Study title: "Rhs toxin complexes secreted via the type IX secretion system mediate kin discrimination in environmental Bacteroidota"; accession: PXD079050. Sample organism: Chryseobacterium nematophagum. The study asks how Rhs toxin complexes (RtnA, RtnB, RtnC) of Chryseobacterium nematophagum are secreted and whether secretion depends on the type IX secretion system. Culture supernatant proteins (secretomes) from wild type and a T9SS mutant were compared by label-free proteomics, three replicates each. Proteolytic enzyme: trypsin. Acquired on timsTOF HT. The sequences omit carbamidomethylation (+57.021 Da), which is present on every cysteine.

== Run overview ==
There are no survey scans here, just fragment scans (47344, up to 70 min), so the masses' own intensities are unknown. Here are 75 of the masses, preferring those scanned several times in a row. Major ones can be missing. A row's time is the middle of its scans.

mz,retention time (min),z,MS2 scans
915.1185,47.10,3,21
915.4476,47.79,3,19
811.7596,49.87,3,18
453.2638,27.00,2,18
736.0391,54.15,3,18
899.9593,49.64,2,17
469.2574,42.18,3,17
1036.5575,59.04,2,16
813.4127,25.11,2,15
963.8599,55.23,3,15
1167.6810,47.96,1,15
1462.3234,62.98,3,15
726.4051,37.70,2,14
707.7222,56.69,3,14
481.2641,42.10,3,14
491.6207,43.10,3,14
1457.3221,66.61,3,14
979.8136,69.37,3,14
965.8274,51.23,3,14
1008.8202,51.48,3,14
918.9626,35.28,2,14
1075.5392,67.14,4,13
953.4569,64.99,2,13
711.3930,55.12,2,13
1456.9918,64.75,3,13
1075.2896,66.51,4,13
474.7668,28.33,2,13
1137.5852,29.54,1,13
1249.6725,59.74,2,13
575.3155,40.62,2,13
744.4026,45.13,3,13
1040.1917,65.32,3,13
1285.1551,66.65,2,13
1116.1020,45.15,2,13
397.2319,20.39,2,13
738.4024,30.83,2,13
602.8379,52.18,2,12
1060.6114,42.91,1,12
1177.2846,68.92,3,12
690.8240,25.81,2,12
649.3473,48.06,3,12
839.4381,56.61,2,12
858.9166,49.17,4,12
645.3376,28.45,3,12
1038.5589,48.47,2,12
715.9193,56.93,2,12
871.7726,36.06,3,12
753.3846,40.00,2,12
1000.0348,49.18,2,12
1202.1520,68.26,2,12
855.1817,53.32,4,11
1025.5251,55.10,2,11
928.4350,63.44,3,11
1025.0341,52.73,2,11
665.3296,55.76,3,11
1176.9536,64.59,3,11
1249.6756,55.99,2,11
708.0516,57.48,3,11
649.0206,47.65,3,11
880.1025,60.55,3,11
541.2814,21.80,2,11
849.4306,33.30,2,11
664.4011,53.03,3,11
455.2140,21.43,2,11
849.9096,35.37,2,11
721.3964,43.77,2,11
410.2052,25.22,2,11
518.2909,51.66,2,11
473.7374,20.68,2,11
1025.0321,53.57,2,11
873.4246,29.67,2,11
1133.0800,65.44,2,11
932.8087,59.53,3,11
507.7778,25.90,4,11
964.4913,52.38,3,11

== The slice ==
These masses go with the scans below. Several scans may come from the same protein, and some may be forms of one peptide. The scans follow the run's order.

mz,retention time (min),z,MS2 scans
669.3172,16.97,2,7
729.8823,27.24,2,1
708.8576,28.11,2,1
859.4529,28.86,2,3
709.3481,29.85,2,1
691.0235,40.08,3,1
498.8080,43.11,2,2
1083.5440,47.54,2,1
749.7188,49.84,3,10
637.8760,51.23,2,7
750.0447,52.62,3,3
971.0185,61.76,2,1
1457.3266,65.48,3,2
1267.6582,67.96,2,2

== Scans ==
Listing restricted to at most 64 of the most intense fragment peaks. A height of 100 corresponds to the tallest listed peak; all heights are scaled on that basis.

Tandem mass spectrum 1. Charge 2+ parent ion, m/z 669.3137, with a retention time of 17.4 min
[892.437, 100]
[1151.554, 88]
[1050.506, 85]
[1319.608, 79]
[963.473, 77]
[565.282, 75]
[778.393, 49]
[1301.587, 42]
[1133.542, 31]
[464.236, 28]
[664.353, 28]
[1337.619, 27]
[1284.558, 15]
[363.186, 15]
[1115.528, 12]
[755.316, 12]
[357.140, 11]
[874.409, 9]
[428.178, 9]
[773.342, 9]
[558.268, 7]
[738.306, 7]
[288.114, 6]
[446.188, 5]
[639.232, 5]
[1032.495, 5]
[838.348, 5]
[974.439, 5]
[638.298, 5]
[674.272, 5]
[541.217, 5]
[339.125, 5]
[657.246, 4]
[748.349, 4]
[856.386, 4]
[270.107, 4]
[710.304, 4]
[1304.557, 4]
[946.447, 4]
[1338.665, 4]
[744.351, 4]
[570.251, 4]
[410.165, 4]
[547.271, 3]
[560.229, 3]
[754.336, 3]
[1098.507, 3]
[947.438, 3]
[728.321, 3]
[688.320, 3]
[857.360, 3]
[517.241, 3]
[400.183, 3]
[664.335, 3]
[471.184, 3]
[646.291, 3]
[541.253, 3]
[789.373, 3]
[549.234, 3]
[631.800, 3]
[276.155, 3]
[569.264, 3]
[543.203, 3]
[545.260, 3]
Matched peaks:
270.11,b3-H2O
276.16,y2
357.14,b4-H2O
363.19,y3
428.18,b5-H2O
446.19,b5
464.24,y4
517.24,y10-NH3 2+
543.20,b6-NH3
547.27,y5-H2O
560.23,b6
565.28,y5
631.80,y12-H2O 2+
657.25,b7-NH3
664.35,y6
674.27,b7
773.34,b8
778.39,y7
856.39,b9-H2O
857.36,b9-NH3
892.44,y8
946.45,y9-NH3
963.47,y9
1032.50,y10-H2O
1050.51,y10
1133.54,y11-H2O
1151.55,y11
1337.62,precursor
ID: GETSANNVTTSQ[+0.9840]K - very strong
Source protein: Porin family protein (D1632_11945, A0A3M7LAN6)

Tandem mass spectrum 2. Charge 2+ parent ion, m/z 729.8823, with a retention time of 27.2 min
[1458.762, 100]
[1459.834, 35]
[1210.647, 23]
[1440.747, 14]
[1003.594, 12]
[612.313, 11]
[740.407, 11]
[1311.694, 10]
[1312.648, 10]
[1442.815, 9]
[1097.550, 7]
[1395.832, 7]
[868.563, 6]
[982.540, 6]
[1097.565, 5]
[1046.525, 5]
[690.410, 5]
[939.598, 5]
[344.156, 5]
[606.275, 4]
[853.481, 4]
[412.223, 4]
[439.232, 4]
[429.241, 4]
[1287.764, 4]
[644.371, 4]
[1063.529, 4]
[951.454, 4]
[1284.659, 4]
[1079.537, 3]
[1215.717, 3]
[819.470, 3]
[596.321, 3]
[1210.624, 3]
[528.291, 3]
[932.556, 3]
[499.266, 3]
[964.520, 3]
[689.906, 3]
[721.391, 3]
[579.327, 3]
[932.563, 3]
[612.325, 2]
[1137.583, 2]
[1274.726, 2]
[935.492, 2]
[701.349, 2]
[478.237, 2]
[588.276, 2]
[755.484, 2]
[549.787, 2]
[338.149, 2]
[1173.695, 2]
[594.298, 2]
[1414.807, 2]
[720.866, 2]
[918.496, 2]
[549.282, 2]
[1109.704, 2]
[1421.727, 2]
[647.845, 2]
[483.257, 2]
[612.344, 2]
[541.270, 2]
Matched peaks:
338.15,int(AEH)
412.22,y3
483.26,y8-NH3 2+
541.27,y4
549.28,y9 2+
549.79,y9 2+ M+1
588.28,b5-H2O
594.30,y5-H2O
606.28,b5
612.31,y5
647.85,y11-NH3 2+
701.35,b6-H2O
720.87,precursor-H2O 2+
740.41,y6
853.48,y7
918.50,b8
964.52,y8-H2O
982.54,y8
1079.54,y9-H2O
1097.57,y9
1210.65,y10
1284.66,a11
1311.69,y11
1312.65,b11
1458.76,precursor
ID: FTIDEIKAEHQK - very strong
Source protein: DUF1398 domain-containing protein (D1631_09055, A0A3M7TIM4)

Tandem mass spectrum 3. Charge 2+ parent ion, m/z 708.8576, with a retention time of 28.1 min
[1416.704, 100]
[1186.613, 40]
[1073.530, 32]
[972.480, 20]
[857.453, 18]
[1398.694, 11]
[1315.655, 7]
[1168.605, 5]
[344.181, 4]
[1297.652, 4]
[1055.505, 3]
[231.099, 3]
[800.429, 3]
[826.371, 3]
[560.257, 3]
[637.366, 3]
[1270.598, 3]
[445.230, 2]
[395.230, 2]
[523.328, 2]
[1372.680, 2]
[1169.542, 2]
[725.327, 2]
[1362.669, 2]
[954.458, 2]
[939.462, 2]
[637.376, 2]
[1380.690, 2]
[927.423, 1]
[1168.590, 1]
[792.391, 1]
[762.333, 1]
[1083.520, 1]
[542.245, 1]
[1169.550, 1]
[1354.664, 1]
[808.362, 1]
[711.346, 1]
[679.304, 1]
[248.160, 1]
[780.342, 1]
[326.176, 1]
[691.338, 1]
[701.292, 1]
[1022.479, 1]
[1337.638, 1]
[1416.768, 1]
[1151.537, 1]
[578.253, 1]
Matched peaks:
231.10,b2
248.16,y2
344.18,b3
395.23,y3
445.23,b4
523.33,y4
542.25,b5-H2O
560.26,b5
637.37,y5
762.33,b7-H2O
780.34,b7
800.43,y6
857.45,y7
972.48,y8
1022.48,b9
1073.53,y9
1151.54,b10-H2O
1168.61,y10-H2O
1169.55,b10
1186.61,y10
1270.60,b11
1297.65,y11-H2O
1315.66,y11
1416.70,precursor
ID: TELTDGYNKFTK - very strong
Source protein: Porin family protein (D1632_11945, A0A3M7LAN6)

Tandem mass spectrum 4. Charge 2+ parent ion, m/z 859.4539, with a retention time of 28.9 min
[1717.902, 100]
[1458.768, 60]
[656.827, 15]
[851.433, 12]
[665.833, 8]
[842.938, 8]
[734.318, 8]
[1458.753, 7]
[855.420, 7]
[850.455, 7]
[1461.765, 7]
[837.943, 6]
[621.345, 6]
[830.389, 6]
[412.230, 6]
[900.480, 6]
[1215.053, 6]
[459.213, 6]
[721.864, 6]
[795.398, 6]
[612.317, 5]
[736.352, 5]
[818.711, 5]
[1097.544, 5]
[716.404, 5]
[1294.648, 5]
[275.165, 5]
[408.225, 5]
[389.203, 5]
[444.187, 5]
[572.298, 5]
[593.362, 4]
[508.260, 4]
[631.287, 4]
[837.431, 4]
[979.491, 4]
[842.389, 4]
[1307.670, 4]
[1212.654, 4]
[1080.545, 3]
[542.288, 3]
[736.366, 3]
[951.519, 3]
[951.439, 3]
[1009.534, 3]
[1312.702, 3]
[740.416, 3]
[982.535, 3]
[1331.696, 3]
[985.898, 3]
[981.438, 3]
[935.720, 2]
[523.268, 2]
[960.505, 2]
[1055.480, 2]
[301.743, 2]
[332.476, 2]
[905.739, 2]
Against scan 2, this peptide measures about 259.14 Da heavier. Shared peaks include scan 2's y3, y5, y6, y8 and y9.
Matched peaks:
389.20,b3-H2O
412.23,y3
508.26,b4
523.27,y4-H2O
612.32,y5
621.35,b5
736.37,b6
740.42,y6
850.46,precursor-H2O 2+
960.51,b8-H2O
982.54,y8
1080.55,y9-NH3
1097.54,y9
1294.65,y11-NH3
1458.75,y12
1717.90,precursor
ID: MKFTIDEIKAEHQK - very strong
Source protein: DUF1398 domain-containing protein (D1631_09055, A0A3M7TIM4)

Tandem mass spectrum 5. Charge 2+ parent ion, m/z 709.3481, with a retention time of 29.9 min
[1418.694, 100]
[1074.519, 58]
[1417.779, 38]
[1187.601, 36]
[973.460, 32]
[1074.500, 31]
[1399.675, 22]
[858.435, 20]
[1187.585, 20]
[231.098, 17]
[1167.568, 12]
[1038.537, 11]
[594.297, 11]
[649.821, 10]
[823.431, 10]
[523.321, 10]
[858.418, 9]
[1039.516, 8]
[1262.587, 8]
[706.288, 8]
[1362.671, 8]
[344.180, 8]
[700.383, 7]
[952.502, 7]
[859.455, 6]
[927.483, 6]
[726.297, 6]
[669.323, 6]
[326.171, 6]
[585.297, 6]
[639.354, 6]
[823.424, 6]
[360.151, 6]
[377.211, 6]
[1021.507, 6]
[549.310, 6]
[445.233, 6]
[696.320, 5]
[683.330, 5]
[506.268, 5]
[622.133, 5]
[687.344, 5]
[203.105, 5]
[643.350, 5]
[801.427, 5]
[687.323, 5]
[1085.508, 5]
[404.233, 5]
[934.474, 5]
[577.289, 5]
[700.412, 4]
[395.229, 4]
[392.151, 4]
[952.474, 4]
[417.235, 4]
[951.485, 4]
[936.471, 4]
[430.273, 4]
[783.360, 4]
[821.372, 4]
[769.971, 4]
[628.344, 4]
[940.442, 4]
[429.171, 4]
Relative to scan 3, the neutral mass is about 0.98 Da heavier. The peaks in common include scan 3's b2, b3, b4, y3 and y4. Shifted by that mass: that scan's y6 to 801.43, y7 to 858.44, y8 to 973.46, y9 to 1074.52, y10 to 1187.60.
Matched peaks:
203.11,a2
231.10,b2
326.17,b3-H2O
344.18,b3
377.21,y3-H2O
395.23,y3
417.24,a4
445.23,b4
523.32,y4
585.30,y10-H2O 2+
594.30,y10 2+
649.82,y11-H2O 2+
801.43,y6
858.44,y7
973.46,y8
1074.52,y9
1187.60,y10
ID: TELTDGYN[+0.9840]KFTK - strong
Source protein: Porin family protein (D1632_11945, A0A3M7LAN6)

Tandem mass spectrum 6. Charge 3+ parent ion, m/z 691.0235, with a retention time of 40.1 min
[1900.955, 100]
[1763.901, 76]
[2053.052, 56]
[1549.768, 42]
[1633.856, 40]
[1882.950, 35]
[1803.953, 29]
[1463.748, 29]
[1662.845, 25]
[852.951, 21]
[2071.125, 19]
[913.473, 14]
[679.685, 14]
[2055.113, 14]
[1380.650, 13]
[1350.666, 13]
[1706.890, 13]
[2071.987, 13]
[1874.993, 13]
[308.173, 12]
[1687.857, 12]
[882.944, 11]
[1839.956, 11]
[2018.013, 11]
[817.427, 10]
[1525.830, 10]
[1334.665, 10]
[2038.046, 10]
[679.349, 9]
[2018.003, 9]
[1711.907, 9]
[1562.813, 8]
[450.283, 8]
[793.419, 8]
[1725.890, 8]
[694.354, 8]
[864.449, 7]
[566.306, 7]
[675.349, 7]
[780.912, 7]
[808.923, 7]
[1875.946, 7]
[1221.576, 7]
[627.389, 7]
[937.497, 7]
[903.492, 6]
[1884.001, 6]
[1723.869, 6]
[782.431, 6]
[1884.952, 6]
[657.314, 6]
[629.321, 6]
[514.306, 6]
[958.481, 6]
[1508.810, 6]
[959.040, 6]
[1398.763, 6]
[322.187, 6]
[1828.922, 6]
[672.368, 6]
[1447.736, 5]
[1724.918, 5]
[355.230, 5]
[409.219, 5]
Matched peaks:
308.17,b3
409.22,b4
514.31,y4-NH3
903.49,b9-H2O
1221.58,y10
1334.67,y11
1549.77,y13
1662.85,y14
1763.90,y15
1882.95,y16-H2O
1900.96,y16
ID: GIHTLSQLATEEMEISRR - strong
Source protein: Cysteine desulfurase (D1631_02550, A0A3M7TBU9)

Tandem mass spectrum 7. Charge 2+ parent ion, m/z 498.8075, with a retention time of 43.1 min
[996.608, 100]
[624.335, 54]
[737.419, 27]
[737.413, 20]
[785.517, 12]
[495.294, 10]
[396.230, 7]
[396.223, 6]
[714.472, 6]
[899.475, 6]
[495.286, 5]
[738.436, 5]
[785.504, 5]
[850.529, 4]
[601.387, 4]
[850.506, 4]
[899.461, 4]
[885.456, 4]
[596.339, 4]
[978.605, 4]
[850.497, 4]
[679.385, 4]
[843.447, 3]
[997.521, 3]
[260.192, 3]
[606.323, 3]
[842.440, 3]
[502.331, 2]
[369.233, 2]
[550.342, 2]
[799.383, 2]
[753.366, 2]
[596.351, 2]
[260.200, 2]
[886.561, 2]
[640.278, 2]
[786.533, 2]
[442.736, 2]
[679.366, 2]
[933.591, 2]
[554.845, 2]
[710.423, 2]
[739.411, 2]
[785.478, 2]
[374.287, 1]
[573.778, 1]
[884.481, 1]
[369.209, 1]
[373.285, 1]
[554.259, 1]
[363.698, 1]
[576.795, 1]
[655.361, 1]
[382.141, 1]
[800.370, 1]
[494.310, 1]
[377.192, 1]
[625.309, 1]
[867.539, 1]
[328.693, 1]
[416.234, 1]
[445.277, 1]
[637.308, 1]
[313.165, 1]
Matched peaks:
260.20,y2
373.29,y3
502.33,y4
624.34,b5
737.42,b6
786.53,y6
850.51,b7
ID: [-17.0265]-QVRKELIK - moderate
Source protein: type I site-specific deoxyribonuclease (D1631_09820, A0A3M7TH16), if the peptide is right

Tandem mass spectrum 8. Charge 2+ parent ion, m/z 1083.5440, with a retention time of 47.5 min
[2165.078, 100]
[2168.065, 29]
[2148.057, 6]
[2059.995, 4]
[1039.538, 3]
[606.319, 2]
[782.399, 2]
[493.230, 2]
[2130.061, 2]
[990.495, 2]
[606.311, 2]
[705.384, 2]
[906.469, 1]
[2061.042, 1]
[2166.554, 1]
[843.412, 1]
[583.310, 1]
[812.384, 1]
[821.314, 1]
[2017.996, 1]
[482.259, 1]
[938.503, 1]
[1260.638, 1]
Matched peaks:
482.26,y4
493.23,b4
583.31,y5
606.31,b5
705.38,b6
782.40,y7
906.47,b8
938.50,y9
1039.54,y10
2165.08,precursor
ID: IYTDLVNSGYTGVQATYTAK as its M+1 isotope - strong
Source protein: Uncharacterized protein (D1632_11715, A0A3M7L8K2)

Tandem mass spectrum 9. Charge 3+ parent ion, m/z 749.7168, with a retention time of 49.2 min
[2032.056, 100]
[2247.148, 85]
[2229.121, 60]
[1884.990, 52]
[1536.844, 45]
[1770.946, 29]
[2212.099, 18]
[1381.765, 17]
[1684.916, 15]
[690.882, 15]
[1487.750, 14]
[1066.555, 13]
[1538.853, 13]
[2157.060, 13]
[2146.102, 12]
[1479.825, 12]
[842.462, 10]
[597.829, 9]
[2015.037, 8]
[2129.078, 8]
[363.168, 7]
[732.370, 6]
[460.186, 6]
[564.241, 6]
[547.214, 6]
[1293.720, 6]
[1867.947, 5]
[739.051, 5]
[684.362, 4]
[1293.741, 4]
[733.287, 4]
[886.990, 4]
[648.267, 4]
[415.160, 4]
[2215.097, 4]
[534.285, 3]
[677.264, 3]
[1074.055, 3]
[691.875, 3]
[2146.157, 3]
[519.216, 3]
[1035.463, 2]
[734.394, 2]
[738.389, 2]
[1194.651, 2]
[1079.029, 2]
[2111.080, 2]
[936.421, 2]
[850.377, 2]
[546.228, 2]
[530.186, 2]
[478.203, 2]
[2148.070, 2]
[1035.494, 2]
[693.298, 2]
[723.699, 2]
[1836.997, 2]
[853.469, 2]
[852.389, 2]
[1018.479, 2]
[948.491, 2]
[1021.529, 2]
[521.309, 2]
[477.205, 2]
Matched peaks:
363.17,b3
460.19,b4-NH3
477.21,b4
521.31,y4
546.23,b5-H2O
547.21,b5-NH3
564.24,b5
597.83,y10 2+
690.88,y12 2+
693.30,b6-H2O
842.46,y15 2+
850.38,b8-NH3
936.42,b9-H2O
1035.49,b10-H2O
1066.56,y9
1194.65,y10
1293.72,y11
1479.83,y13
1536.84,y14
1770.95,y16
1867.95,y17-NH3
1884.99,y17
2015.04,y18-NH3
2032.06,y18
2129.08,y19-NH3
2146.10,y19
2247.15,precursor
ID: TNFNSFGVSVKPGLDYFLNK - very strong
Source protein: Porin family protein (D1632_11945, A0A3M7LAN6)

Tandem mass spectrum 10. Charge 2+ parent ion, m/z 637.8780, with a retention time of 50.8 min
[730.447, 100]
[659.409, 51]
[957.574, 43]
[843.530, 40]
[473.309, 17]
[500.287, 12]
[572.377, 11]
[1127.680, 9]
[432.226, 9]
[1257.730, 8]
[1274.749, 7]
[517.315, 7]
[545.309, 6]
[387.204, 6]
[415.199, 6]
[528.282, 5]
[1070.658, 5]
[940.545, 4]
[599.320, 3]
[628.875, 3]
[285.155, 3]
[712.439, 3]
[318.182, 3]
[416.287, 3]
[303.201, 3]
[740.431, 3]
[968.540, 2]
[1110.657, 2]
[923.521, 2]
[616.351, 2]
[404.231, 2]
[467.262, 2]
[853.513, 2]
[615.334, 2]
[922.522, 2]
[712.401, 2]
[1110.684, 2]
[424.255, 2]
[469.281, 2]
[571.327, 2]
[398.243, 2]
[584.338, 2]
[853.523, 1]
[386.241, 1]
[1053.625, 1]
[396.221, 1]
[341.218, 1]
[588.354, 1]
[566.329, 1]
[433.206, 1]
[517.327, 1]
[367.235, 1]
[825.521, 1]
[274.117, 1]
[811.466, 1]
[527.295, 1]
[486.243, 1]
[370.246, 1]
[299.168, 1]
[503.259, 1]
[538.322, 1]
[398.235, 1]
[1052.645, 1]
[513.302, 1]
Matched peaks:
285.16,int(GLN)
303.20,y3
318.18,b3
341.22,int(LNL)
398.24,int(GLNL)
404.23,a4
415.20,b4-NH3
416.29,y4
432.23,b4
473.31,y5
517.32,a5
527.30,b5-H2O
528.28,b5-NH3
545.31,b5
572.38,y6
588.35,a6
599.32,b6-NH3
616.35,b6
628.88,precursor-H2O 2+
659.41,y7
712.44,y8-H2O
730.45,y8
825.52,y9-H2O
843.53,y9
940.55,y10-NH3
957.57,y10
1052.65,y11-H2O
1053.63,y11-NH3
1070.66,y11
1110.66,y12-NH3
1127.68,y12
1274.75,precursor
ID: FGLNLASVGLGVK - very strong
Source protein: Porin family protein (D1632_11945, A0A3M7LAN6)

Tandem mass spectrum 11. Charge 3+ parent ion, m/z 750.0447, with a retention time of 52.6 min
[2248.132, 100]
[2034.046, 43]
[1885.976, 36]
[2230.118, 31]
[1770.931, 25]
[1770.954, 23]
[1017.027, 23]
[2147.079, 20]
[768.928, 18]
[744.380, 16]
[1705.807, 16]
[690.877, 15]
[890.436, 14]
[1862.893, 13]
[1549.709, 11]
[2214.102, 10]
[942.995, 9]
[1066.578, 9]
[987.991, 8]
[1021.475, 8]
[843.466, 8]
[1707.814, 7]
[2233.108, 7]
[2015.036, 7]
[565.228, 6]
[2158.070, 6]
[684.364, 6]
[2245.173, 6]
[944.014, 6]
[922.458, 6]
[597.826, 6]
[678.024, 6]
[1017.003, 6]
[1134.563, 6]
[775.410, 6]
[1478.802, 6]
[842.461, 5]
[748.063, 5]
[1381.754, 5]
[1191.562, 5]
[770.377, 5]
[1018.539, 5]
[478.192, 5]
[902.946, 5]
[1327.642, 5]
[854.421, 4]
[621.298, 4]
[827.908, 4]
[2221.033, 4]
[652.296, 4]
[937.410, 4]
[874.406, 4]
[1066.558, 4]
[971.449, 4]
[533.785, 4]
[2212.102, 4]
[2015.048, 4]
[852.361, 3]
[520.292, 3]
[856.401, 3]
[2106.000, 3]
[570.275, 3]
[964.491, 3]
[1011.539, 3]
Matched peaks:
478.19,b4
533.79,y9 2+
565.23,b5
597.83,y10 2+
678.02,y18 3+
684.36,y5
690.88,y12 2+
744.38,precursor-NH3 3+
768.93,y14 2+
842.46,y15 2+
937.41,b9-H2O
943.00,y17 2+
1066.56,y9
1770.93,y16
2015.04,y18-NH3
2147.08,y19
2248.13,precursor
ID: TN[+0.9840]FNSFGVSVKPGLDYFLNK - weak; TNFN[+0.9840]SFGVSVKPGLDYFLNK - very weak
Source protein: Porin family protein (D1632_11945, A0A3M7LAN6), if the peptide is right

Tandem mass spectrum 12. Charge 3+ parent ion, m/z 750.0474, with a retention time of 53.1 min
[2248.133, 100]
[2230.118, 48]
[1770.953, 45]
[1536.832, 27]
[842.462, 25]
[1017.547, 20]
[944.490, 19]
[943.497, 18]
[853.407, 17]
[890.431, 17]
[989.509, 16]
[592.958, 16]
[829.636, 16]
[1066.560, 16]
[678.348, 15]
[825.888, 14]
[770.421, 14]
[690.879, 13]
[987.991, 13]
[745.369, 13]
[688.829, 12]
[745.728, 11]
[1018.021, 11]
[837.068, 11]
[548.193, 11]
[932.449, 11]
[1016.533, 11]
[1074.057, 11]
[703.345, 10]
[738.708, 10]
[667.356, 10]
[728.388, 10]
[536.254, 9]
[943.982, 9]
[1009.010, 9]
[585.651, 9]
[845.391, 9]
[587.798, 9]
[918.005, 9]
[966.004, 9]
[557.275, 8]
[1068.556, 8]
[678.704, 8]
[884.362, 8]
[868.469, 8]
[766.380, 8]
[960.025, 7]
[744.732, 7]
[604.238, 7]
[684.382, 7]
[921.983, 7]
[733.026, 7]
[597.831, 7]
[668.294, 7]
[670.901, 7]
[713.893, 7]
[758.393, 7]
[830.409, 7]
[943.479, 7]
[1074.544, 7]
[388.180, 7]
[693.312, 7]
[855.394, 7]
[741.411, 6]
Relative to scan 9, this peptide measures about 0.99 Da heavier. Shared peaks include that scan's y9, y10 2+, y12 2+, y14, y15 2+ and y16.
Matched peaks:
548.19,b5-NH3
597.83,y10 2+
667.36,y5-NH3
684.38,y5
690.88,y12 2+
842.46,y15 2+
1016.53,y18 2+
1066.56,y9
1074.06,y19 2+
1536.83,y14
1770.95,y16
2248.13,precursor
ID: TN[+0.9840]FNSFGVSVKPGLDYFLNK - weak; TNFN[+0.9840]SFGVSVKPGLDYFLNK - very weak; TNFNSFGVSVKPGLDYFLNK as its M+1 isotope - very weak
Source protein: Porin family protein (D1632_11945, A0A3M7LAN6)

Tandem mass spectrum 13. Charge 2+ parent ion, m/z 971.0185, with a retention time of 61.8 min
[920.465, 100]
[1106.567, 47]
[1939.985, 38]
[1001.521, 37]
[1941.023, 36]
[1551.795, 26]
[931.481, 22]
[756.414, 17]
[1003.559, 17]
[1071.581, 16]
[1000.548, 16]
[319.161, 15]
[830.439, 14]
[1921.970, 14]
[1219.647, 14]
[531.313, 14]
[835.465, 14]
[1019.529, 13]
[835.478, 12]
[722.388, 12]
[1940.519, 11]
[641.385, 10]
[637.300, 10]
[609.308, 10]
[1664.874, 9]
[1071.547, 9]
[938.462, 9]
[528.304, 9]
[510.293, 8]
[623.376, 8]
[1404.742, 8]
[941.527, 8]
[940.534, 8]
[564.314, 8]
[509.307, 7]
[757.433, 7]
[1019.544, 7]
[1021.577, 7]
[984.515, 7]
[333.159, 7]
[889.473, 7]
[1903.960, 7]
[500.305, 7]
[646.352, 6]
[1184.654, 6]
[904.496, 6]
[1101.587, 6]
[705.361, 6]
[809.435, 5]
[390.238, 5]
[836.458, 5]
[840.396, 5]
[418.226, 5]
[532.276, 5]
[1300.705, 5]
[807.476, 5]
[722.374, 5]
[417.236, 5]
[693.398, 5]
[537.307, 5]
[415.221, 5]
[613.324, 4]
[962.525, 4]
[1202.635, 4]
Matched peaks:
390.24,b3
537.31,b4
564.31,y5
705.36,b6-NH3
722.39,b6
807.48,a7
835.47,b7
904.50,b8-H2O
920.47,y8
1003.56,b9-H2O
1019.53,y9
1021.58,b9
1101.59,b10-NH3
1106.57,y10
1202.64,y11-NH3
1219.65,y11
1404.74,y13
1551.80,y14
1664.87,y15
1941.02,precursor
ID: LYIFGQLSVPMQFGNVK - very strong
Source protein: Porin family protein (D1632_11945, A0A3M7LAN6)
Another precursor seems to contribute: FLNDFTTVATGGAILDER (2+), giving y4 532.28, b5 637.30, y8 830.44, y9 931.48, b8 938.46

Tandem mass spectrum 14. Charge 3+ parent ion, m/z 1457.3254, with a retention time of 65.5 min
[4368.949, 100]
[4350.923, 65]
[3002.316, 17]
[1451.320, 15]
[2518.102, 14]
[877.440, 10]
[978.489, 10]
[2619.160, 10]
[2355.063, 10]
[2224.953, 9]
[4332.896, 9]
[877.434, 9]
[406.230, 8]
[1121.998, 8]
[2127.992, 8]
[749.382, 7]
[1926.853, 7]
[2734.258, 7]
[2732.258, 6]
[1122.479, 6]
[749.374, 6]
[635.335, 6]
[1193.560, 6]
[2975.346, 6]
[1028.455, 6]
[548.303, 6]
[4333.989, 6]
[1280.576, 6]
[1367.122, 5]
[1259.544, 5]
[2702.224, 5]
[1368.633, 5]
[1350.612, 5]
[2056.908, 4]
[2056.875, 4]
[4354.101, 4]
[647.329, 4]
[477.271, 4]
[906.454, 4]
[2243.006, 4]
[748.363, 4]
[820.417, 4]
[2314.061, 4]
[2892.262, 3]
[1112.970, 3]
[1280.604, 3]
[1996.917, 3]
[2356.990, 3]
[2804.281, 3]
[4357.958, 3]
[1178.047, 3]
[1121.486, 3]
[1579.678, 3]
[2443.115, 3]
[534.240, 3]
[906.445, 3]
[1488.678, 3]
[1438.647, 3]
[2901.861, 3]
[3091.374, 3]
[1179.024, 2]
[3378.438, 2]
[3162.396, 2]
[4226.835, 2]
Matched peaks: no ion series assigned
ID: no reliable match

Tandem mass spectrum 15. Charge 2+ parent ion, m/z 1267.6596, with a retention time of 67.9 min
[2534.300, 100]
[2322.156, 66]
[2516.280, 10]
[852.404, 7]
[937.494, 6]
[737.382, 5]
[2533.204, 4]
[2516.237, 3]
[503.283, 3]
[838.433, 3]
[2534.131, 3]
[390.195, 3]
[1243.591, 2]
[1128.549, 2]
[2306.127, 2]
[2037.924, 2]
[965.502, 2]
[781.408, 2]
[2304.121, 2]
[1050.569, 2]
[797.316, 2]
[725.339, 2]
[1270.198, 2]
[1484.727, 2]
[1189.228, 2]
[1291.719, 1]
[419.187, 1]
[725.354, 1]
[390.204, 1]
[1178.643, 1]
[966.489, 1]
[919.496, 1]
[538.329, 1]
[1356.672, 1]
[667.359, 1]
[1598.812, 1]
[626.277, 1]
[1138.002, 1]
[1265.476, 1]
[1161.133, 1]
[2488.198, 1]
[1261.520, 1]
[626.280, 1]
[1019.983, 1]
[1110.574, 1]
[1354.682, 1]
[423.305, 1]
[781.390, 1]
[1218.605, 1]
Matched peaks:
390.20,y3
503.28,y4
538.33,b5
626.28,int(PIDENG)
667.36,b6
737.38,y6
781.41,b7
838.43,b8
852.40,y7
919.50,b9-H2O
937.49,b9
965.50,y8
1050.57,b10
1128.55,y9
1178.64,b11
1243.59,y10
1291.72,b12
1356.67,y11
1484.73,y12
2304.12,y20-H2O
2322.16,y20
2534.30,precursor
ID: VIPIDENGVLQLDYLDSFLNEK - very strong
Source protein: Cysteine desulfurase (D1631_02550, A0A3M7TBU9)

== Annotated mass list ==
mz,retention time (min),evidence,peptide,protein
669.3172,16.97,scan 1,GETSANNVTTSQ[+0.9840]K,Porin family protein (A0A3M7LAN6)
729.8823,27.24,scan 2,FTIDEIKAEHQK,DUF1398 domain-containing protein (A0A3M7TIM4)
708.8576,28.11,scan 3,TELTDGYNKFTK,Porin family protein (A0A3M7LAN6)
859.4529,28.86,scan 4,MKFTIDEIKAEHQK,DUF1398 domain-containing protein (A0A3M7TIM4)
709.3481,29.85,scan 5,TELTDGYN[+0.9840]KFTK,Porin family protein (A0A3M7LAN6)
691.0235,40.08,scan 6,GIHTLSQLATEEMEISRR,Cysteine desulfurase (A0A3M7TBU9)
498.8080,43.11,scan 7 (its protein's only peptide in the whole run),[-17.0265]-QVRKELIK (uncertain),"type I site-specific deoxyribonuclease (A0A3M7TH16), if the peptide is right (rests on one peptide)"
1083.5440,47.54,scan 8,IYTDLVNSGYTGVQATYTAK as its M+1 isotope,Uncharacterized protein (A0A3M7L8K2)
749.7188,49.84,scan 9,TNFNSFGVSVKPGLDYFLNK,Porin family protein (A0A3M7LAN6)
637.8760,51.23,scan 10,FGLNLASVGLGVK,Porin family protein (A0A3M7LAN6)
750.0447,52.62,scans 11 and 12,TN[+0.9840]FNSFGVSVKPGLDYFLNK (modification uncertain),Porin family protein (A0A3M7LAN6)
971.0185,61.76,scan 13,LYIFGQLSVPMQFGNVK,Porin family protein (A0A3M7LAN6)
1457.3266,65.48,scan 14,unknown,-
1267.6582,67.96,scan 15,VIPIDENGVLQLDYLDSFLNEK,Cysteine desulfurase (A0A3M7TBU9)

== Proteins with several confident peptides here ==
- Scans 1, 3, 5, 9, 10, 12 and 13: 5 peptides of Porin family protein (D1632_11945, A0A3M7LAN6). These scans cover residues 77-88, 107-156 and 185-197 of its 202 residues. Scan 11 may belong here too.
- Scans 2 and 4: 2 peptides of DUF1398 domain-containing protein (D1631_09055, A0A3M7TIM4). These scans cover residues 1-14 of its 131 residues.
- Scans 6 and 15: 2 peptides of Cysteine desulfurase (D1631_02550, A0A3M7TBU9). These scans cover residues 56-73 and 141-162 of its 406 residues.